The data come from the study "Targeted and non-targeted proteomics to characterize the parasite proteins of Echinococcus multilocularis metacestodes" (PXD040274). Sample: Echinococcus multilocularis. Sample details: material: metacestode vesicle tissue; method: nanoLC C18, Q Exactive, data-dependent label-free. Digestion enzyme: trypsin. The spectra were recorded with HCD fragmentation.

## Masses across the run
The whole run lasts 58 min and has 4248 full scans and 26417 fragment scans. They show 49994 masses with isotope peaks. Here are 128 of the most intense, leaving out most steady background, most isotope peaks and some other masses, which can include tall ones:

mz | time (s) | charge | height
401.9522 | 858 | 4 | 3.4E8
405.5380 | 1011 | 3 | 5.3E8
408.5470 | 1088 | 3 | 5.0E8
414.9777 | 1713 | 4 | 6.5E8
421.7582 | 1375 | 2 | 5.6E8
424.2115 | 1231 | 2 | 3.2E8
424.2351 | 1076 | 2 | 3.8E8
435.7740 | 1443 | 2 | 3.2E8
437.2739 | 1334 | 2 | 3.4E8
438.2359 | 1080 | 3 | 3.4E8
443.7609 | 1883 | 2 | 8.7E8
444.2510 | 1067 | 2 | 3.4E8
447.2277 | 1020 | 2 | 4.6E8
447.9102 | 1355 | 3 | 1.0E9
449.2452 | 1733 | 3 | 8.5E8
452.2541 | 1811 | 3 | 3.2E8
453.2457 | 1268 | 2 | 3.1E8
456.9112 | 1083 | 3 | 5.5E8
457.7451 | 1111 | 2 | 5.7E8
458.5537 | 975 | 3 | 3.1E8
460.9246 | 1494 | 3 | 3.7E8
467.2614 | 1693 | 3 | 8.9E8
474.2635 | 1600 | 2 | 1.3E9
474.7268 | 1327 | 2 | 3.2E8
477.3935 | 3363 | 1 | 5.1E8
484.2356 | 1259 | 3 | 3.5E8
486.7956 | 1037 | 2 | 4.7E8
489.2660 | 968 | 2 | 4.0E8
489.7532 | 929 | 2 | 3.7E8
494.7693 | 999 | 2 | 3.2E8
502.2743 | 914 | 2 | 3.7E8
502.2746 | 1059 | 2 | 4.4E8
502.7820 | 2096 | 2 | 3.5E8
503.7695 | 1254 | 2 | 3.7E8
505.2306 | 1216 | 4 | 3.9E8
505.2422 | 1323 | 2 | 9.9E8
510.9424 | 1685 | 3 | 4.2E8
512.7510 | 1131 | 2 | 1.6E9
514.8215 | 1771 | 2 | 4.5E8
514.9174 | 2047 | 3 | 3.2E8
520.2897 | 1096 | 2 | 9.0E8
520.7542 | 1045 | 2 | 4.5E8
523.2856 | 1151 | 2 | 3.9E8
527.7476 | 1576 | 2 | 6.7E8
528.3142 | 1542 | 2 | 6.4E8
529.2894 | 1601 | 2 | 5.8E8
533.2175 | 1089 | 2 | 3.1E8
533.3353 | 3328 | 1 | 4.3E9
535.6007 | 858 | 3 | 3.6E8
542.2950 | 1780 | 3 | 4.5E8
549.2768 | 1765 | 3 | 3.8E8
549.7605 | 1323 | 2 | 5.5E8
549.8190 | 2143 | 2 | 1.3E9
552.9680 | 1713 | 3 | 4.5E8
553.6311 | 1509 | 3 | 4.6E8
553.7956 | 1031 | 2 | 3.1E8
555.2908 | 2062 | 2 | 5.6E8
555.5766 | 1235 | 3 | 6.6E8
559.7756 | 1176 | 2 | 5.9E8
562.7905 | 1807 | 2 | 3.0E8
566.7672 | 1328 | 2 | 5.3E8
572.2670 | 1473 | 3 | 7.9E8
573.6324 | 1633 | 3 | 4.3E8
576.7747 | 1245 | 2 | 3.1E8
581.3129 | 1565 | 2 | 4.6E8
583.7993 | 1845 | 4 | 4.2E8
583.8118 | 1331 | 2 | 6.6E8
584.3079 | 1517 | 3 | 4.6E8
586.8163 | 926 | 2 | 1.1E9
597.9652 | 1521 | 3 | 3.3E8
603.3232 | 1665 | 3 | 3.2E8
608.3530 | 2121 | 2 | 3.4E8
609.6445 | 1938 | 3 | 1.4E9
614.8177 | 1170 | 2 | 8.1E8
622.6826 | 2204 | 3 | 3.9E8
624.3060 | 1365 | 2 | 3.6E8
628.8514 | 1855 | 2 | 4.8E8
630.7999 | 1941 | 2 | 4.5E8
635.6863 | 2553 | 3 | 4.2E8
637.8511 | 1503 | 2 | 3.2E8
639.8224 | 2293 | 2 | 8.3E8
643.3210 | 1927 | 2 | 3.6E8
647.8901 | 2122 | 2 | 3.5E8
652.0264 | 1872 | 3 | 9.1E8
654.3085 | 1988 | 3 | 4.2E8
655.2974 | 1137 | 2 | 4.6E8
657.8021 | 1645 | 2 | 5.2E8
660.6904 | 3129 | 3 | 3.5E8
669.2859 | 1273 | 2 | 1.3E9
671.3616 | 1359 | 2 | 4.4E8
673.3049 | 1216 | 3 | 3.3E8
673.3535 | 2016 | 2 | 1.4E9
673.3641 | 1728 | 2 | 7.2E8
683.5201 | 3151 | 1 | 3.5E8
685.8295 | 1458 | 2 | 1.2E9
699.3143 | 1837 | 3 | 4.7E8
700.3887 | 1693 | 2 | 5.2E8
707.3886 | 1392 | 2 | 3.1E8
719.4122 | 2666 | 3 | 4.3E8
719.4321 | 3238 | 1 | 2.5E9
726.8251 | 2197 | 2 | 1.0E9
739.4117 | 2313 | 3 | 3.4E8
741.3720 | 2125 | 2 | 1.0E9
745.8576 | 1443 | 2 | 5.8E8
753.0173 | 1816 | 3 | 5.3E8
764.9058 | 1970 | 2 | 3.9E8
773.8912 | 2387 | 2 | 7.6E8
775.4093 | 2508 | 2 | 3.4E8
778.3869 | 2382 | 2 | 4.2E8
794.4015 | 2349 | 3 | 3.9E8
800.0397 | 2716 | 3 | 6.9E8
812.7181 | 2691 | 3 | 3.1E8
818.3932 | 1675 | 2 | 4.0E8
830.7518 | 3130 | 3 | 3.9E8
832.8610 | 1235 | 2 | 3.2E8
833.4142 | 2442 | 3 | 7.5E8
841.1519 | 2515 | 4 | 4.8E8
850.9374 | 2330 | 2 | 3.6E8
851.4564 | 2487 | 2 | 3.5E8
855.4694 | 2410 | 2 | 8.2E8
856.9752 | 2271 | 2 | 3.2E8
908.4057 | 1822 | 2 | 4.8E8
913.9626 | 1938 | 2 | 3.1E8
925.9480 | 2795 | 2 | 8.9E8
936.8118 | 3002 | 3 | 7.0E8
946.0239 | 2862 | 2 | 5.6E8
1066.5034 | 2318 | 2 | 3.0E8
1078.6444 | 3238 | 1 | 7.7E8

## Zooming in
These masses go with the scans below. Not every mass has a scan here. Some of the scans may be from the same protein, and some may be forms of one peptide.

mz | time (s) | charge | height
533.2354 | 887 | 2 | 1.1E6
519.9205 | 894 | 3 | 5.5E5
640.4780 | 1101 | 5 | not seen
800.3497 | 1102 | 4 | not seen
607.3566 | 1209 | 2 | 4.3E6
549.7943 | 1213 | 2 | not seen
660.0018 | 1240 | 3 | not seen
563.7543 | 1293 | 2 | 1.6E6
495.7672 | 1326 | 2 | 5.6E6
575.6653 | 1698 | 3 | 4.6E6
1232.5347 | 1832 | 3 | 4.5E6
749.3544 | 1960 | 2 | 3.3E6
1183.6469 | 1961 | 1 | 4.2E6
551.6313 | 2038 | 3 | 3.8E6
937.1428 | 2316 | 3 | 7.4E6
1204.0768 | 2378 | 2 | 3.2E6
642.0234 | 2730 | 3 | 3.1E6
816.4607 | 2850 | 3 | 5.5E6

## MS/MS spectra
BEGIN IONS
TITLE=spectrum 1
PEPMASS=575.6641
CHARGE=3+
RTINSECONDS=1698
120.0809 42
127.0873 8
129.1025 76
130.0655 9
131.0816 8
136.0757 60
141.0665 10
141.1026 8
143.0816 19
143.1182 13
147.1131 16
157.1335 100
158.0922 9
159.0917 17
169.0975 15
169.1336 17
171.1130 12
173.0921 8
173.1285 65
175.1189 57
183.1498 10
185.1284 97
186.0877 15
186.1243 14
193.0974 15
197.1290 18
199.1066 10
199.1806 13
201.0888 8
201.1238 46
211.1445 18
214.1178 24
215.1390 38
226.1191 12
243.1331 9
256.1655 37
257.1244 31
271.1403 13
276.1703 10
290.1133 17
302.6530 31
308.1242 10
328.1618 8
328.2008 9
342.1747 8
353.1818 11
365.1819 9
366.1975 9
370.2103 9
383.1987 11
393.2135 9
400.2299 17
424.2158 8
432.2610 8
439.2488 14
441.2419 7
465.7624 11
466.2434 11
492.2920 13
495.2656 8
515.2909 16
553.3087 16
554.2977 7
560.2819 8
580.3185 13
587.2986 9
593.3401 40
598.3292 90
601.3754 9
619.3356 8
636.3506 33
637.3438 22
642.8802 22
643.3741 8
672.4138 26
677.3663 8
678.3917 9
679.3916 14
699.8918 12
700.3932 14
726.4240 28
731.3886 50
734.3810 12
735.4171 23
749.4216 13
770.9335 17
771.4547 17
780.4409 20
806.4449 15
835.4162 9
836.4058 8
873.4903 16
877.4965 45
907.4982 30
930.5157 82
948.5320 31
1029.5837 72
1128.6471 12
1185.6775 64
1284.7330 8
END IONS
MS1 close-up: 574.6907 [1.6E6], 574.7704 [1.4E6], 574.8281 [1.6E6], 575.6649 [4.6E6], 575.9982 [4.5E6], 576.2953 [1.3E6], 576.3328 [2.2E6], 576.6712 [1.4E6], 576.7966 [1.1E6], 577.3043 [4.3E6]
What each peak is: 175.1189: y1 +R; 400.2299: y3 +PQ; 598.3292: y5 +PT; 726.4240: y6 +K; 873.4903: y7 +F; 930.5157: y8 +G; 465.7624: y8 2+; 1029.5837: y9 +V; 515.2909: y9 2+; 1128.6471: y10 +V; 1185.6775: y11 +G; 593.3401: y11 2+; 1284.7330: y12 +V; 642.8802: y12 2+; 699.8918: y13 2+ +N; 735.4171: y14 2+ +A; 770.9335: y15 2+ +A; 806.4449: y16 2+ +A; 185.1284: b2 +LA; 256.1655: b3 +A; 441.2419: b5 +AN; 158.0922: y1-NH3; 383.1987: y3-NH3; 424.2158: b5-NH3; 580.3185: b7-NH3; 678.3917: b8-H2O; 157.1335: a2; 143.0816: internal AA; 171.1130: internal PT-CO; 186.0877: internal AN; 186.1243: internal NV-CO; 199.1066: internal PT; 214.1178: internal NV; 226.1191: internal PQ; 257.1244: internal AAN; 271.1403: internal NVG; 276.1703: internal FK; 328.1618: internal AAAN; 342.1747: internal ANVG; 370.2103: internal NVGV; 432.2610: internal VGFK; 120.0809: imm. F; 700.3932: y13 2+ iso1
Proposed peptide: LAAANVGVVGFKPTPQR
Confidence in the match: 0.99

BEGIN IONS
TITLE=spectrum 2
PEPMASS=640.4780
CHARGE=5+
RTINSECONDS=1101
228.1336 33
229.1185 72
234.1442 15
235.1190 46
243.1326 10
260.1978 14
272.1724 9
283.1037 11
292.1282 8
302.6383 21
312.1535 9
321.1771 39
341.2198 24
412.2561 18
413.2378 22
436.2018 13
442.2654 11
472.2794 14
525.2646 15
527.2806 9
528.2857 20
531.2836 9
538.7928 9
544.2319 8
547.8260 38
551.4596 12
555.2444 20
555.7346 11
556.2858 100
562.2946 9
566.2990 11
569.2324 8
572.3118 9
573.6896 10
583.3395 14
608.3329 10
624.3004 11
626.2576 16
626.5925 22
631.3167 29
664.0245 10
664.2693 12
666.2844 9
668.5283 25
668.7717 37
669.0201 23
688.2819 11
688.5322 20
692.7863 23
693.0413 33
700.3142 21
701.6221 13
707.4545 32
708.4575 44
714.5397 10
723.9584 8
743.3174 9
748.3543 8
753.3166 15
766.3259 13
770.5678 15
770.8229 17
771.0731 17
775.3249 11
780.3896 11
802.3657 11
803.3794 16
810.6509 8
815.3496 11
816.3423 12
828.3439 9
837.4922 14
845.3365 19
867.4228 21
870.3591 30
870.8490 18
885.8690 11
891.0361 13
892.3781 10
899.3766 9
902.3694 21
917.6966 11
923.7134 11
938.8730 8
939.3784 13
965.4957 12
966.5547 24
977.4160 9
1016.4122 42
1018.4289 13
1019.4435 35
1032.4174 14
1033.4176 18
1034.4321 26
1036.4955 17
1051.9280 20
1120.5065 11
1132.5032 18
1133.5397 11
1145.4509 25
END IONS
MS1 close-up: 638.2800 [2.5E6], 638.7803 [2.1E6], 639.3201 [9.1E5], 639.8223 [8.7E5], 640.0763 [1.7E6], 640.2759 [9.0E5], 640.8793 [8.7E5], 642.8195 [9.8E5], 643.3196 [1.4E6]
What each peak is: 234.1442: y2 +SK; 321.1771: y3 +S; 436.2018: y4 +D; 700.3142: y6 +TY; 815.3496: y7 +D; 902.3694: y8 +S; 1016.4122: y9 +N; 1145.4509: y10 +E; 870.3591: y16 2+; 938.8730: y17 2+ +H; 626.2576: y17 3+; 1051.9280: y19 2+ +PE; 701.6221: y19 3+; 816.3423: y22 3+ +NTE; 845.3365: y23 3+ +S; 891.0361: y24 3+ +H; 229.1185: b2 +VE; 668.7717: y12-NH3 2+; 666.2844: internal PHSNTE; 626.5925: y17 3+ iso1; 939.3784: y17 2+ iso1
Proposed peptide: VEISPHSNTEPEHGEEAAHENSDTYDSSK as its M+2 isotope
Confidence in the match: 0.95

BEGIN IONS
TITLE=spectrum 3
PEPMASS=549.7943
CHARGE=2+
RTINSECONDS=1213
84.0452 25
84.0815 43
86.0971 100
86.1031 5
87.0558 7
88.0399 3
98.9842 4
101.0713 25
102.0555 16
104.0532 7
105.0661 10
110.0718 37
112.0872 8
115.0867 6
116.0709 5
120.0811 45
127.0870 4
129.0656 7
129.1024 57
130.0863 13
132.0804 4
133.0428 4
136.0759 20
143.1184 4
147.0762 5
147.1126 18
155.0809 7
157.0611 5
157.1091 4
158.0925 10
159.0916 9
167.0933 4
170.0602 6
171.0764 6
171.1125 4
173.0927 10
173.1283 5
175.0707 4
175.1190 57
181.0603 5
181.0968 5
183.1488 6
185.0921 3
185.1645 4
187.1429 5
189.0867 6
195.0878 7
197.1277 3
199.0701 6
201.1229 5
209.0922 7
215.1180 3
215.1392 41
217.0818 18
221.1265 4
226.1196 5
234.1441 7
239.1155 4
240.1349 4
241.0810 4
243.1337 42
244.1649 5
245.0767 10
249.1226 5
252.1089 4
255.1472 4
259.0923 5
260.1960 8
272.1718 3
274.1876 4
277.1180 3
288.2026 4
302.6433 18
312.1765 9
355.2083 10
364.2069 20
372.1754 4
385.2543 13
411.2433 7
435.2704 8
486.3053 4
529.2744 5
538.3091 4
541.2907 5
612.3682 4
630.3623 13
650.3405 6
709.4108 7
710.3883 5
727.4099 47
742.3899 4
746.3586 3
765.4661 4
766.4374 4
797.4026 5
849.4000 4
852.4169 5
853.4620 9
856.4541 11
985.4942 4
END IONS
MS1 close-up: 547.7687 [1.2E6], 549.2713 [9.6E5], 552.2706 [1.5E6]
What each peak is: 175.1190: y1 +R; 288.2026: y2 +I; 385.2543: y3 +P; 486.3053: y4 +T; 630.3623: y6 +GS; 727.4099: y7 +P; 364.2069: y7 2+; 856.4541: y8 +E; 985.4942: y9 +E; 243.1337: b2 +IE; 372.1754: b3 +E; 157.1091: y1-H2O; 158.0925: y1-NH3; 710.3883: y7-NH3; 355.2083: y7-H2O 2+; 215.1392: a2; 84.0452: imm. E-H2O; 86.0971: imm. L/I; 102.0555: imm. E; 112.0872: imm. R-NH3
Proposed peptide: IEEPGSTPIR
Confidence in the match: 0.99

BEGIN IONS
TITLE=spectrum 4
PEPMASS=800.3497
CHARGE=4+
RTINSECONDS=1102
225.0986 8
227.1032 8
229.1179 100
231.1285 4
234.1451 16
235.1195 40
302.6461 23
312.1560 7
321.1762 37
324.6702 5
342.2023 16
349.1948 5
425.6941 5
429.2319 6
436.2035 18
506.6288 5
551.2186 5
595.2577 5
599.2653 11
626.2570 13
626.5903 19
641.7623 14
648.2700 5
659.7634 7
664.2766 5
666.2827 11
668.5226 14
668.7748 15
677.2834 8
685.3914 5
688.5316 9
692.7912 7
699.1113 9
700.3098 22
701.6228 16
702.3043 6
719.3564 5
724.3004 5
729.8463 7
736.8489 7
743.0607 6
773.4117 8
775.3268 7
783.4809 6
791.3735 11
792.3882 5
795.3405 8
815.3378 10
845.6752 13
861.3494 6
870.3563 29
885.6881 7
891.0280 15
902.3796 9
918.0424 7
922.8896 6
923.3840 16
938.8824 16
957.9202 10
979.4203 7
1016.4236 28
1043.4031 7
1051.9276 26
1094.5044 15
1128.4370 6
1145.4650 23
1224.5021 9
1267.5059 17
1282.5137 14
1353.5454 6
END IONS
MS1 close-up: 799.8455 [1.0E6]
What each peak is: 234.1451: y2 +SK; 321.1762: y3 +S; 436.2035: y4 +D; 599.2653: y5 +Y; 700.3098: y6 +T; 815.3378: y7 +D; 902.3796: y8 +S; 1016.4236: y9 +N; 1145.4650: y10 +E; 1282.5137: y11 +H; 641.7623: y11 2+; 1353.5454: y12 +A; 677.2834: y12 2+; 870.3563: y16 2+; 938.8824: y17 2+ +H; 626.2570: y17 3+; 1051.9276: y19 2+ +PE; 701.6228: y19 3+; 1267.5059: y23 2+; 891.0280: y24 3+ +H; 923.3840: y25 3+ +P; 229.1179: b2 +VE; 342.2023: b3 +I; 429.2319: b4 +S; 1094.5044: b10; 957.9202: b18 2+; 1128.4370: y10-NH3; 668.7748: y12-NH3 2+; 861.3494: y16-H2O 2+; 1043.4031: y19-NH3 2+; 795.3405: precursor-H2O 4+; 225.0986: internal HS; 227.1032: internal EP; 235.1195: internal PH; 666.2827: internal PHSNTE; 626.5903: y17 3+ iso1
Proposed peptide: VEISPHSNTEPEHGEEAAHENSDTYDSSK as its M+2 isotope
Confidence in the match: 0.99

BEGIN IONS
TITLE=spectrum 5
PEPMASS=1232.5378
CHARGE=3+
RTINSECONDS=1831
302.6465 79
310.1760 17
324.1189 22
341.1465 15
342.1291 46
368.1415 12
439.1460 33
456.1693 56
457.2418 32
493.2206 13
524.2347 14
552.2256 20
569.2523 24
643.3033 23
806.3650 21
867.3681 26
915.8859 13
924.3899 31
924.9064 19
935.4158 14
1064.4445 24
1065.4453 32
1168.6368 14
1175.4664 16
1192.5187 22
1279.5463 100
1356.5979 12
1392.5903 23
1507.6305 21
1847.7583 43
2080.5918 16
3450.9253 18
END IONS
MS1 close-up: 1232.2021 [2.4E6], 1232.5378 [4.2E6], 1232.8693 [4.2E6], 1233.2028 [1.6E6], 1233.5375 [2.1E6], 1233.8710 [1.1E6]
What each peak is: none
Proposed peptide: no peptide assigned

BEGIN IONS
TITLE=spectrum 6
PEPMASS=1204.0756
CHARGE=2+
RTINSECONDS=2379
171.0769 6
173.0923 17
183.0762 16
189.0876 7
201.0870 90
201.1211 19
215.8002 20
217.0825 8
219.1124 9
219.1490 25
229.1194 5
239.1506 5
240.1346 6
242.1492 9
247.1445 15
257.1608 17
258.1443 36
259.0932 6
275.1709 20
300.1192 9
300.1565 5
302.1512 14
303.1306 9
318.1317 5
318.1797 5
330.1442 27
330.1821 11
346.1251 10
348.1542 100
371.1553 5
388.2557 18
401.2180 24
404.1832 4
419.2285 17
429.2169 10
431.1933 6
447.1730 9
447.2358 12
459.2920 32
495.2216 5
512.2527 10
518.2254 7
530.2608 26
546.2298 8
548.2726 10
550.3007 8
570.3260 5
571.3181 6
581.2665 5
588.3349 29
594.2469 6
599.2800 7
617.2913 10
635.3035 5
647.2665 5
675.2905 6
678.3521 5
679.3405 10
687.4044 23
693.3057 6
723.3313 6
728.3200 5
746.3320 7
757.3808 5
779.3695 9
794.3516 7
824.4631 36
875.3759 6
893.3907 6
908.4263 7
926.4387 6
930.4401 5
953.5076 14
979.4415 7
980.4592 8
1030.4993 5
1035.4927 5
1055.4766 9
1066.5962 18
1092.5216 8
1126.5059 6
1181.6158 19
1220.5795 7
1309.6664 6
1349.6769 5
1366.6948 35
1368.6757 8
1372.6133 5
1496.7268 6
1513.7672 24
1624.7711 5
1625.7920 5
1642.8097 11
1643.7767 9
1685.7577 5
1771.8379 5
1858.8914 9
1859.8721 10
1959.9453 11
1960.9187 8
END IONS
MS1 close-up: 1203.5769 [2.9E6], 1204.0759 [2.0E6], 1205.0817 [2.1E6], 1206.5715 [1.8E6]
What each peak is: none
Proposed peptide: unassigned

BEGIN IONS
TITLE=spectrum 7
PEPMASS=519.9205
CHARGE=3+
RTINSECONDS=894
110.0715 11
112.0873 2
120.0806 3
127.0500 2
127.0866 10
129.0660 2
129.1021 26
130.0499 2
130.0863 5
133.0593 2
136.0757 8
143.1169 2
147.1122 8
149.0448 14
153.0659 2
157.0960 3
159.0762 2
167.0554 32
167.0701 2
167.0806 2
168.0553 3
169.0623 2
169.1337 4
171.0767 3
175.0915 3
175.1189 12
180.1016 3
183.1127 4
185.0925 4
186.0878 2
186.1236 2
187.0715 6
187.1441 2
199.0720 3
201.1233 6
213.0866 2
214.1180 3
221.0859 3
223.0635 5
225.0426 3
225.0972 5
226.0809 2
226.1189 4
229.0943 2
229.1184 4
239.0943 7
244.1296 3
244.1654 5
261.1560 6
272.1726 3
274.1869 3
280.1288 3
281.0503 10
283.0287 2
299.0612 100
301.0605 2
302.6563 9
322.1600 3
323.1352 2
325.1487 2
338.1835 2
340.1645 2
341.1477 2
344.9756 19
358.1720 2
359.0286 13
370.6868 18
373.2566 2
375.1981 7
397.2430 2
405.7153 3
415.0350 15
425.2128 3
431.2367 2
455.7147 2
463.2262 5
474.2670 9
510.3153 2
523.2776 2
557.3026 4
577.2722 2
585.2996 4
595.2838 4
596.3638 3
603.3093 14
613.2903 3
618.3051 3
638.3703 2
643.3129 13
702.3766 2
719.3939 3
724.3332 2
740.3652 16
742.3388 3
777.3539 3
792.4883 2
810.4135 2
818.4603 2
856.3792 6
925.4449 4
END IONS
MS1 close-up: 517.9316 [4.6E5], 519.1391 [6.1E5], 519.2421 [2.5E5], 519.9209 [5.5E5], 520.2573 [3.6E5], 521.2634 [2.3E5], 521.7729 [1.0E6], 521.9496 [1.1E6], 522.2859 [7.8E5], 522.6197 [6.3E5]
What each peak is: 147.1122: y1 +K; 261.1560: y2 +N; 375.1981: y3 +N; 474.2670: y4 +V; 603.3093: y5 +E; 702.3766: y6 +V; 201.1233: b2 +LS; 338.1835: b3 +H; 425.2128: b4 +S; 613.2903: b6 +ST; 742.3388: b7 +E; 856.3792: b8 +N; 129.1021: y1-H2O; 130.0863: y1-NH3; 244.1296: y2-NH3; 358.1720: y3-NH3; 585.2996: y5-H2O; 183.1127: b2-H2O; 595.2838: b6-H2O; 724.3332: b7-H2O; 110.0715: imm. H
Proposed peptide: LSHSSTENVEVNNK
Confidence in the match: 0.99

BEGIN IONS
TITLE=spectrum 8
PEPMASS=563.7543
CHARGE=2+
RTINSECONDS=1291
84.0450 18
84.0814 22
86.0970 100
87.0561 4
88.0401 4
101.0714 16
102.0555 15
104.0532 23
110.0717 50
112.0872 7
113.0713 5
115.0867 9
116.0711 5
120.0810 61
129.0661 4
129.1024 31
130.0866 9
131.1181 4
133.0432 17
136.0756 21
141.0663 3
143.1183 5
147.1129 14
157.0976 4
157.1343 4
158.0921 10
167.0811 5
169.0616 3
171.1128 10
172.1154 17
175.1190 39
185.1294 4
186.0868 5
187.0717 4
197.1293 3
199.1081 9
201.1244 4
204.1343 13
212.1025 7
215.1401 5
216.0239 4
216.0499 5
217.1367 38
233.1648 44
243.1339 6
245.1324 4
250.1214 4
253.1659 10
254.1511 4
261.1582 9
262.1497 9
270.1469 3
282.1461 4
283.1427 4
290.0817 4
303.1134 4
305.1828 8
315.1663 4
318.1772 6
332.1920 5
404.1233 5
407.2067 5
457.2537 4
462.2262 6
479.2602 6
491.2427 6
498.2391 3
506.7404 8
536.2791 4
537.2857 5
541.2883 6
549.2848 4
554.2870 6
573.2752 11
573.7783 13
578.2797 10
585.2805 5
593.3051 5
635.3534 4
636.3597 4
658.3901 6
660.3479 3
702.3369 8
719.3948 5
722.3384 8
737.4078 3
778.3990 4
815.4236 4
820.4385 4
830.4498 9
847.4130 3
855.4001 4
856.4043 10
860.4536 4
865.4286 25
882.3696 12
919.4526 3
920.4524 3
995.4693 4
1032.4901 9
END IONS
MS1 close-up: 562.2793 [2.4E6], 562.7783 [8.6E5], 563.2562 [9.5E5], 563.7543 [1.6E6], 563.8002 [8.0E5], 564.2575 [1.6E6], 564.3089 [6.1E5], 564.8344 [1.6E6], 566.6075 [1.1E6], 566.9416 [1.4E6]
What each peak is: 147.1129: y1 +K; 204.1343: y2 +G; 332.1920: y3 +Q; 479.2602: y4 +F; 593.3051: y5 +N; 722.3384: y6 +E; 882.3696: y7 +C(+57.02); 995.4693: y8 +L; 498.2391: y8 2+; 245.1324: b2 +ML; 129.1024: y1-H2O; 130.0866: y1-NH3; 315.1663: y3-NH3; 462.2262: y4-NH3; 217.1367: a2; 404.1233: internal C(+57.02)EN; 84.0450: imm. E-H2O; 84.0814: imm. K-NH3; 86.0970: imm. L/I; 87.0561: imm. N; 101.0714: imm. Q; 102.0555: imm. E; 104.0532: imm. M; 120.0810: imm. F; 133.0432: imm. C(cam)
Proposed peptide: MLC(+57.02)ENFQGK
Confidence in the match: 0.99

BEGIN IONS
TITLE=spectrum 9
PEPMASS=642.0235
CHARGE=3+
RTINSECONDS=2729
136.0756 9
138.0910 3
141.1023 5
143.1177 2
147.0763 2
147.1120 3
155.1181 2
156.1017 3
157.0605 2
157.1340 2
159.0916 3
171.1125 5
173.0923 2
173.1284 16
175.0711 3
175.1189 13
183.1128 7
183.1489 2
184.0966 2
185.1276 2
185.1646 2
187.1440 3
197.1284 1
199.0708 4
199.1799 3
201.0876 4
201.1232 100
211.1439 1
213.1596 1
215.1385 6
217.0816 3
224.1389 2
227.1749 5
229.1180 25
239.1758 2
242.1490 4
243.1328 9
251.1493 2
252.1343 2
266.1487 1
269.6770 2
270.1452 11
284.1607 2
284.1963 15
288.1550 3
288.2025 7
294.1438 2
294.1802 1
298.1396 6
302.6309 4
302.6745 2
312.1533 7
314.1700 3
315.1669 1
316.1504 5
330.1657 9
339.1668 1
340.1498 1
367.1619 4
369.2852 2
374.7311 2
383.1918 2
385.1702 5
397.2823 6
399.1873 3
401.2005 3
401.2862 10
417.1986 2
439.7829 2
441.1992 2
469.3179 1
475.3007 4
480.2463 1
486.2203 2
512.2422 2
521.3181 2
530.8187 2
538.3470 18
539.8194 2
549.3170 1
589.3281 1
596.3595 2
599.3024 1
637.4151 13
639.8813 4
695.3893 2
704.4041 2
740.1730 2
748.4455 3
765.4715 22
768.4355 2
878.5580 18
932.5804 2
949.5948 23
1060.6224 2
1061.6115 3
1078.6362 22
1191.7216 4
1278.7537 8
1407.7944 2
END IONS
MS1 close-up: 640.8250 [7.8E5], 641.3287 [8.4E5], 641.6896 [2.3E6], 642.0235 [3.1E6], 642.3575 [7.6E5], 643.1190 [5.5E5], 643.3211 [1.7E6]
What each peak is: 175.1189: y1 +R; 288.2025: y2 +I; 401.2862: y3 +L; 538.3470: y4 +H; 269.6770: y4 2+; 637.4151: y5 +V; 765.4715: y6 +Q; 878.5580: y7 +L; 439.7829: y7 2+; 949.5948: y8 +A; 475.3007: y8 2+; 1078.6362: y9 +E; 539.8194: y9 2+; 1191.7216: y10 +L; 596.3595: y10 2+; 1278.7537: y11 +S; 639.8813: y11 2+; 1407.7944: y12 +E; 704.4041: y12 2+; 229.1180: b2 +DL; 316.1504: b3 +S; 521.3181: y4-NH3; 748.4455: y6-NH3; 374.7311: y6-NH3 2+; 1060.6224: y9-H2O; 1061.6115: y9-NH3; 530.8187: y9-H2O 2+; 695.3893: y12-H2O 2+; 298.1396: b3-H2O; 385.1702: b4-H2O; 201.1232: a2; 288.1550: a3; 147.0763: internal SS-CO; 157.0605: internal SS-H2O; 157.1340: internal AL-CO; 173.0923: internal EA-CO; 175.0711: internal SS; 185.1276: internal AL; 199.0708: internal ES-H2O; 199.1799: internal LI-CO; 201.0876: internal EA; 215.1385: internal LE-CO; 217.0816: internal ES; 227.1749: internal LI; 242.1490: internal LQ; 243.1328: internal LE; 251.1493: internal HL; 312.1533: internal SLE-H2O; 314.1700: internal LEA; 330.1657: internal SLE; 401.2005: internal SLEA; 417.1986: internal SSLE
Proposed peptide: DLSSLESLEALQVHLIR as its M+1 isotope
Confidence in the match: 0.99

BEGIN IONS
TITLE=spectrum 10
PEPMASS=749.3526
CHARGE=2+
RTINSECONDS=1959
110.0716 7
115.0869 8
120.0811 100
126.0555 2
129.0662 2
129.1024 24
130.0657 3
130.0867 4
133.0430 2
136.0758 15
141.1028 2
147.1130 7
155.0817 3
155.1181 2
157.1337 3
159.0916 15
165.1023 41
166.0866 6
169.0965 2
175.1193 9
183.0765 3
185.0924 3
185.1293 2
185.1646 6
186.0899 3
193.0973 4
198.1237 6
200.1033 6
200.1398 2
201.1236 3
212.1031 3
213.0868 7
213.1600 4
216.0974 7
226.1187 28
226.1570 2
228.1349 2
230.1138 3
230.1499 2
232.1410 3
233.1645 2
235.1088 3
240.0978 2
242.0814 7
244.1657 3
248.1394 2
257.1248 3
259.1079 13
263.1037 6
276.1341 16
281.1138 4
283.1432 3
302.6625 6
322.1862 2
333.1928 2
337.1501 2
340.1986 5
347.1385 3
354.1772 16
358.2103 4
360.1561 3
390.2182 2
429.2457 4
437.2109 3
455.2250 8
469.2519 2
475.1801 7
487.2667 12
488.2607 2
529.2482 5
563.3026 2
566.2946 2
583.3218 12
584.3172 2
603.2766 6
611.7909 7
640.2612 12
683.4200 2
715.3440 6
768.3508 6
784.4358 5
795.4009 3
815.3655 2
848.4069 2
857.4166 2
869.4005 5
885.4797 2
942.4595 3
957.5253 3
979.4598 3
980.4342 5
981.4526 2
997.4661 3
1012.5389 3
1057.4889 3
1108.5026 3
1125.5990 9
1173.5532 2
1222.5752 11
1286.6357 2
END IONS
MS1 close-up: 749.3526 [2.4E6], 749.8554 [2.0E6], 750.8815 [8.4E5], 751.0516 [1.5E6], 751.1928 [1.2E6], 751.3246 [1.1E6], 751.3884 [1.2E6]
What each peak is: 166.0866: y1 +F; 281.1138: y2 +D; 640.2612: y5 +PDF; 768.3508: y6 +K; 869.4005: y7 +T; 997.4661: y8 +Q; 1222.5752: y10 +PQ; 611.7909: y10 2+; 276.1341: b2 +FQ; 263.1037: y2-H2O; 979.4598: y8-H2O; 980.4342: y8-NH3; 1108.5026: y9-NH3; 603.2766: y10-NH3 2+; 259.1079: b2-NH3; 469.2519: b8-H2O 2+; 248.1394: a2; 340.1986: internal QTK-H2O; 354.1772: internal QPQ; 358.2103: internal QTK; 360.1561: internal PDF; 455.2250: internal PQQT; 475.1801: internal PDFD; 583.3218: internal PQQTK; 120.0811: imm. F
Proposed peptide: FQPQQTKPDFDF
Confidence in the match: 0.99

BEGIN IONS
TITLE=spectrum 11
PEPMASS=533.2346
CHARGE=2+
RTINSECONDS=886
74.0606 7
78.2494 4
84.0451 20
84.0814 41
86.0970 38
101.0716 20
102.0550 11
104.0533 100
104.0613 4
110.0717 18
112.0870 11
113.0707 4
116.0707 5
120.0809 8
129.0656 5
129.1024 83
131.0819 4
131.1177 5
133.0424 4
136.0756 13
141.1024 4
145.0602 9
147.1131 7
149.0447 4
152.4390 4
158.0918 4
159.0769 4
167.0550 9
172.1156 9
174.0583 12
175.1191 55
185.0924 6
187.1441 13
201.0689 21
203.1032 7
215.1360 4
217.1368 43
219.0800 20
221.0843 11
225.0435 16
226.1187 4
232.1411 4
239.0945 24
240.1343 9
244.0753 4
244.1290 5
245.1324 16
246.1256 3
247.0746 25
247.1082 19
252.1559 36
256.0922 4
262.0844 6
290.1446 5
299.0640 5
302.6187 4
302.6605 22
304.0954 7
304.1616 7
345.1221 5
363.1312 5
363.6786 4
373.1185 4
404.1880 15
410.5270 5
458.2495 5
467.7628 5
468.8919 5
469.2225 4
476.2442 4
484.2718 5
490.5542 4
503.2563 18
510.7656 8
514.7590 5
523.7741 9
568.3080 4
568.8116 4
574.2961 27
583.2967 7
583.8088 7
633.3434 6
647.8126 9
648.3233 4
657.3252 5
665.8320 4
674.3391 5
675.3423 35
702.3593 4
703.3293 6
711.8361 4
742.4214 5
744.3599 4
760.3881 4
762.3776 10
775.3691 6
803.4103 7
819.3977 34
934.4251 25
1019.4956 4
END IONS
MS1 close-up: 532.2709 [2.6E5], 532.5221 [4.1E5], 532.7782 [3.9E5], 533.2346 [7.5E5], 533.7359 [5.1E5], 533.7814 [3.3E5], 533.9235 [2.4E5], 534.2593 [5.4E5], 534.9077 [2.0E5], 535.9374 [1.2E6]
What each peak is: 175.1191: y1 +R; 290.1446: y2 +D; 404.1880: y3 +N; 503.2563: y4 +V; 574.2961: y5 +A; 675.3423: y6 +T; 762.3776: y7 +S; 819.3977: y8 +G; 934.4251: y9 +D; 247.0746: b2 +MD; 304.0954: b3 +G; 158.0918: y1-NH3; 657.3252: y6-H2O; 744.3599: y7-H2O; 373.1185: b4-H2O; 219.0800: a2; 74.0606: imm. T; 104.0533: imm. M; 112.0870: imm. R-NH3
Proposed peptide: MDGSTAVNDR
Confidence in the match: 0.99

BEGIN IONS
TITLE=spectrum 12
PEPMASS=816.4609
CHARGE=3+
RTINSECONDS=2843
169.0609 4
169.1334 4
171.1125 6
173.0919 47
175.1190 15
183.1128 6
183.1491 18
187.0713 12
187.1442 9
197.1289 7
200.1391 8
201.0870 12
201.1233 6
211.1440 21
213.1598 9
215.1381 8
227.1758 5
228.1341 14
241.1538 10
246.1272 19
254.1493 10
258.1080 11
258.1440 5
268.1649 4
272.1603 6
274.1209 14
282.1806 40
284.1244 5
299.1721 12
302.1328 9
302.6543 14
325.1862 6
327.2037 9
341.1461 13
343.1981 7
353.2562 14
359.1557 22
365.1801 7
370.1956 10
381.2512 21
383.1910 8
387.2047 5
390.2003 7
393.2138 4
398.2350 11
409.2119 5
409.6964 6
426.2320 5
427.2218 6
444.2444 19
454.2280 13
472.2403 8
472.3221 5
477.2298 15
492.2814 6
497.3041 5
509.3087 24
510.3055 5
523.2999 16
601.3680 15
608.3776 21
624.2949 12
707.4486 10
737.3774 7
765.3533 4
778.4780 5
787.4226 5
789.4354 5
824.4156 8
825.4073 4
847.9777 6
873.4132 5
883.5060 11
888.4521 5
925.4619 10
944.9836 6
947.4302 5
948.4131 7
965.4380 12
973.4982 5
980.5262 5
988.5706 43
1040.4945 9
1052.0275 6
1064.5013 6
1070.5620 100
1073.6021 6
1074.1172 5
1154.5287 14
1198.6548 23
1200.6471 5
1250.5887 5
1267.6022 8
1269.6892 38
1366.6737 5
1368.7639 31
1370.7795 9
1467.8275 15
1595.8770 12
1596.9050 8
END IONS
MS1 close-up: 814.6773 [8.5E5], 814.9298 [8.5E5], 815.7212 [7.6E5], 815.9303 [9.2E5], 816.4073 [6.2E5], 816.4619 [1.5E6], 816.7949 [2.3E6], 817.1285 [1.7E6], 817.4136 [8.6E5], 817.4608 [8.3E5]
What each peak is: 175.1190: y1 +R; 472.3221: y4 +LAL; 601.3680: y5 +E; 787.4226: y7 +AD; 973.4982: y8 +W; 1070.5620: y9 +P; 1198.6548: y10 +K; 1269.6892: y11 +A; 1368.7639: y12 +V; 1467.8275: y13 +V; 1595.8770: y14 +Q; 847.9777: y15 2+ +V; 883.5060: y16 2+ +A; 988.5706: y18 2+ +PL; 1073.6021: y20 2+ +GL; 173.0919: b2 +TA; 302.1328: b3 +E; 359.1557: b4 +G; 472.2403: b5 +L; 980.5262: b10; 789.4354: y14-H2O 2+; 284.1244: b3-H2O; 341.1461: b4-H2O; 454.2280: b5-H2O; 444.2444: a5; 258.1080: internal AEG; 268.1649: internal GLP; 282.1806: internal PLA; 299.1721: internal AVQ; 327.2037: internal VQV; 381.2512: internal GLPL; 509.3087: internal PLAVQ; 608.3776: internal PLAVQV
Proposed peptide: TAEGLPLAVQVVAKPWADELALR
Confidence in the match: 0.99

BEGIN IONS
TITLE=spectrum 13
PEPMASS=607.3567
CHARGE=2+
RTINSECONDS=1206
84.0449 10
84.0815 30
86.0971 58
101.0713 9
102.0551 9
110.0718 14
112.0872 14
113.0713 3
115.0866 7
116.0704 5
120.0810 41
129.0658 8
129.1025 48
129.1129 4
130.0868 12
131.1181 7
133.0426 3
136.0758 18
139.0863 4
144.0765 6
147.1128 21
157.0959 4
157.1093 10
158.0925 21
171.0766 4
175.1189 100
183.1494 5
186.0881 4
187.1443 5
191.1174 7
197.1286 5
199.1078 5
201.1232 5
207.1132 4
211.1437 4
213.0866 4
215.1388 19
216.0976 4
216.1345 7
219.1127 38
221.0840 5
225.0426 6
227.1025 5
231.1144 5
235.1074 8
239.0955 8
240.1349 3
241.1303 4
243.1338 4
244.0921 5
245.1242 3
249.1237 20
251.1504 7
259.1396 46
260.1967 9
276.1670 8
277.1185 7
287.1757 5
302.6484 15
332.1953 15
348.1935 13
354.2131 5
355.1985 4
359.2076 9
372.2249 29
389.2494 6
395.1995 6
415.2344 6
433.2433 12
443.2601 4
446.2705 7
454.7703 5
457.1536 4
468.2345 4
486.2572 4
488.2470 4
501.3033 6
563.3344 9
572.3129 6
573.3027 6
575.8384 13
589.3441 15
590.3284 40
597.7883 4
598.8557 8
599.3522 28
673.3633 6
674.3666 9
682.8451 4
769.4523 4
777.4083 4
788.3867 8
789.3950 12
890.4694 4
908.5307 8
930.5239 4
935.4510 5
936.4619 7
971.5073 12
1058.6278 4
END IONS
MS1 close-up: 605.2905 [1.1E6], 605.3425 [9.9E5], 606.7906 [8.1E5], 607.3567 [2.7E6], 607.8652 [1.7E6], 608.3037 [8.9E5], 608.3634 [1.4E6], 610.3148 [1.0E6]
What each peak is: none
Proposed peptide: not identified

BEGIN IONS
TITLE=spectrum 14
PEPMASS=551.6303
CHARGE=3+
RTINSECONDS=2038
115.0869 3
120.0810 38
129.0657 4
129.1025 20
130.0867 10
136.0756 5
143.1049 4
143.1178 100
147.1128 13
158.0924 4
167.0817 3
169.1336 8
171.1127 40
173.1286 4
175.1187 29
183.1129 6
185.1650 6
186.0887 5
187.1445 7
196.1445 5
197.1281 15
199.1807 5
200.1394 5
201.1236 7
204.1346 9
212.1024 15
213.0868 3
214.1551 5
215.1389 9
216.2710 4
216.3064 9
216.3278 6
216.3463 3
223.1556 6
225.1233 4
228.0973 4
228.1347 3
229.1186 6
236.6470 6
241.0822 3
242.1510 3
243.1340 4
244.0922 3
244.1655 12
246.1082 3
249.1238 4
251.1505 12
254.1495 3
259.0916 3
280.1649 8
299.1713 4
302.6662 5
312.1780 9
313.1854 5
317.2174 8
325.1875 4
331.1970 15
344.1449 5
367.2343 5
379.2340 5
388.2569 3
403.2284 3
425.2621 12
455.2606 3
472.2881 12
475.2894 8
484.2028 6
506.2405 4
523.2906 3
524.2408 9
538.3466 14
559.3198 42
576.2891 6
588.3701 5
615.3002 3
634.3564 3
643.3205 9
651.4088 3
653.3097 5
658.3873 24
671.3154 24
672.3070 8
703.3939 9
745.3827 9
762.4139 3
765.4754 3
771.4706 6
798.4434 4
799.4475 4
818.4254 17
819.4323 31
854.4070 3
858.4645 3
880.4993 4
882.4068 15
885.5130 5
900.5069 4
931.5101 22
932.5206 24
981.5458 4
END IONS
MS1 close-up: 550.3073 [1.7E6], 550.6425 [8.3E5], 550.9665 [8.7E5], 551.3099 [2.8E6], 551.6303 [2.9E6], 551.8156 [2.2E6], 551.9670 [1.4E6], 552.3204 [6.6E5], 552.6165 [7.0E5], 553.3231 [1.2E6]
What each peak is: 175.1187: y1 +R; 472.2881: y4 +PSL; 236.6470: y4 2+; 559.3198: y5 +S; 280.1649: y5 2+; 658.3873: y6 +V; 771.4706: y7 +L; 885.5130: y8 +N; 251.1505: b2 +HL; 524.2408: b5 +GSE; 671.3154: b6 +F; 882.4068: b8 +PN; 158.0924: y1-NH3; 455.2606: y4-NH3; 228.1347: y4-NH3 2+; 506.2405: b5-H2O; 653.3097: b6-H2O; 223.1556: a2; 643.3205: a6; 325.1875: internal PNL; 120.0810: imm. F
Proposed peptide: HLGSEFPNLVSPSLR
Confidence in the match: 0.99
Another precursor seems to contribute: AVLDDLSALGK (2+, m/z 551.31): 147.1128: y1; 171.1127: b2; 204.1346: y2; 317.2174: y3; 388.2569: y4; 475.2894: y5; 588.3701: y6; 703.3939: y7; 818.4254: y8; 931.5101: y9

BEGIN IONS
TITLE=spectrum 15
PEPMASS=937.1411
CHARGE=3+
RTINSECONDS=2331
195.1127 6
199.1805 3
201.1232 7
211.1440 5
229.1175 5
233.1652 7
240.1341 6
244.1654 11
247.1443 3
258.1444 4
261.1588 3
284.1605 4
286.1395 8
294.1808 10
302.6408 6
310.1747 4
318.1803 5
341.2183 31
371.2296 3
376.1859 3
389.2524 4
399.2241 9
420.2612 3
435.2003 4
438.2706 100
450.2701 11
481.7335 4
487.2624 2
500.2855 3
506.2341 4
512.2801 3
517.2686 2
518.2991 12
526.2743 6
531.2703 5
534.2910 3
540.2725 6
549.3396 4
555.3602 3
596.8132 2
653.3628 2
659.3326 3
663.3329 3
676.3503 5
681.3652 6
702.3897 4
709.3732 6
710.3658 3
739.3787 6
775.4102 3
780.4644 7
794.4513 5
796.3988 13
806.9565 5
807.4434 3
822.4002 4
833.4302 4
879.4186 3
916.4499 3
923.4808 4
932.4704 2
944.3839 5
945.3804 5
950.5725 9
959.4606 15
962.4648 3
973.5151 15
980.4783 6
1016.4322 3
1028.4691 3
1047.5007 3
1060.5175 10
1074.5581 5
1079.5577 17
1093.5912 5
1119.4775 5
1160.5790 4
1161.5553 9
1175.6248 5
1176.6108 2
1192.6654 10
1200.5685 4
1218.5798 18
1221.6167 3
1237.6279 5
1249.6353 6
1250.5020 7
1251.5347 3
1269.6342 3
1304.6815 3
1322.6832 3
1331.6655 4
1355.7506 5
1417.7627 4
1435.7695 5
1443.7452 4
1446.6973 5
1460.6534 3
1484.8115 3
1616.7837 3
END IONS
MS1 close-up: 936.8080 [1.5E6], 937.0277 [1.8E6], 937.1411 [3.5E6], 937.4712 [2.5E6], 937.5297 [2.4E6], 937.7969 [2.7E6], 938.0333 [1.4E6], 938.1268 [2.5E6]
What each peak is: none
Proposed peptide: no peptide assigned

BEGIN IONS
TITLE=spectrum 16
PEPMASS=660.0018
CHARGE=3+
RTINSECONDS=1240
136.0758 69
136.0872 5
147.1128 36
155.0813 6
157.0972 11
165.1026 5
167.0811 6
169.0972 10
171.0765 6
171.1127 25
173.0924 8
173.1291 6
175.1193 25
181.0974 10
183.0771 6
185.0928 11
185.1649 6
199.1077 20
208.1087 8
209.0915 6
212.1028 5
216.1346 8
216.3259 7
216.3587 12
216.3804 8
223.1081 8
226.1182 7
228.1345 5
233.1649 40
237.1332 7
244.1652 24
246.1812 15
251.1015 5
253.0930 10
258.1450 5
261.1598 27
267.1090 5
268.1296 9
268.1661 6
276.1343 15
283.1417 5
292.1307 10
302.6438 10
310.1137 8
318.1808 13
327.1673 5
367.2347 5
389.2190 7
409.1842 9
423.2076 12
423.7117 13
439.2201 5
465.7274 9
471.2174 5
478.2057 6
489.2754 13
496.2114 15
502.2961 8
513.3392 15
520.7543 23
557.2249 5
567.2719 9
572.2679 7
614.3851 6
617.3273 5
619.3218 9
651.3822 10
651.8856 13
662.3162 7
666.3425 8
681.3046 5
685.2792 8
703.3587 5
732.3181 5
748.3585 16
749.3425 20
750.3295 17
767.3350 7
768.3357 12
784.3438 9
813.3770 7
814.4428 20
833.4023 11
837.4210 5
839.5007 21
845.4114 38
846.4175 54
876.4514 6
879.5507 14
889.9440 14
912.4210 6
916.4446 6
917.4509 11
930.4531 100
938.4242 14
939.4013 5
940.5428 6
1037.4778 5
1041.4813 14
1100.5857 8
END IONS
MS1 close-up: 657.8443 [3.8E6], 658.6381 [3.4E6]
What each peak is: 147.1128: y1 +K; 246.1812: y2 +V; 173.1291: y3 2+ +V; 513.3392: y5 +PA; 614.3851: y6 +T; 839.5007: y8 +PQ; 940.5428: y9 +T; 1100.5857: y10 +C(+57.02); 619.3218: y11 2+ +H; 703.3587: y13 2+ +PA; 846.4175: y16 2+ +TAN; 889.9440: y17 2+ +S; 199.1077: b2 +TP; 572.2679: b6; 439.2201: b9 2+ +PAH; 837.4210: y16-H2O 2+; 181.0974: b2-H2O; 268.1296: b3-H2O; 171.1127: a2; 258.1450: a3; 268.1661: internal PAV; 283.1417: internal ANP; 327.1673: internal TPQ; 367.2347: internal PAVV; 471.2174: internal PSTAN
Proposed peptide: TPSTANPAHC(+57.02)TPQTPAVVK as its M+1 isotope
Confidence in the match: 0.90

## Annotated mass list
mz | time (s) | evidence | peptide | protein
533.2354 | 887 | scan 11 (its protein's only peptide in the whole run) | MDGSTAVNDR | SWI:SNF matrix associated (A0A068Y3Z0) (rests on one peptide)
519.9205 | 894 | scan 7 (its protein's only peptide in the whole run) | LSHSSTENVEVNNK | ubiquitinyl hydrolase 1 (A0A068YH29) (rests on one peptide)
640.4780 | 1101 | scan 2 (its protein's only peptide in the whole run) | VEISPHSNTEPEHGEEAAHENSDTYDSSK as its M+2 isotope | Lsm14b protein (A0A068Y407) (rests on one peptide)
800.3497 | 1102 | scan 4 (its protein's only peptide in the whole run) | VEISPHSNTEPEHGEEAAHENSDTYDSSK as its M+2 isotope | Lsm14b protein (A0A068Y407) (rests on one peptide)
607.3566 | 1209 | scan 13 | unassigned | -
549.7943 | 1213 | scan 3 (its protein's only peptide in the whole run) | IEEPGSTPIR | RNA helicase (A0A068YDA2) (rests on one peptide)
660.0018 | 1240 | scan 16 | TPSTANPAHC(+57.02)TPQTPAVVK as its M+1 isotope | -
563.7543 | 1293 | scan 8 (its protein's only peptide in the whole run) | MLC(+57.02)ENFQGK | BTB:POZ domain containing protein (A0A068Y9Z8) (rests on one peptide)
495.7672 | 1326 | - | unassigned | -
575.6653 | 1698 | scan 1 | LAAANVGVVGFKPTPQR | Fatty acid amide hydrolase 1 (A0A068Y558)
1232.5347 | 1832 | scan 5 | unassigned | -
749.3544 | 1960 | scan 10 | FQPQQTKPDFDF | Importin subunit alpha (A0A087VX81)
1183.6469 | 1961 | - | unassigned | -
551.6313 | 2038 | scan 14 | HLGSEFPNLVSPSLR | Importin subunit alpha (A0A087VX81)
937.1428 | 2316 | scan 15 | unassigned | -
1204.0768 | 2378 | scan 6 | unassigned | -
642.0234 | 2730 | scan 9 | DLSSLESLEALQVHLIR as its M+1 isotope | Fatty acid amide hydrolase 1 (A0A068Y558)
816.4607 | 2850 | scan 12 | TAEGLPLAVQVVAKPWADELALR | Fatty acid amide hydrolase 1 (A0A068Y558)

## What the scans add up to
- Scans 1, 9 and 12: 3 peptides of Fatty acid amide hydrolase 1 (EmuJ_000571900, A0A068Y558). These scans cover residues 125-141, 286-302 and 583-605 of its 616 residues.
- Scans 10 and 14: 2 peptides of Importin subunit alpha (EmuJ_000064500, A0A087VX81). These scans cover residues 285-299 and 514-525 of its 525 residues.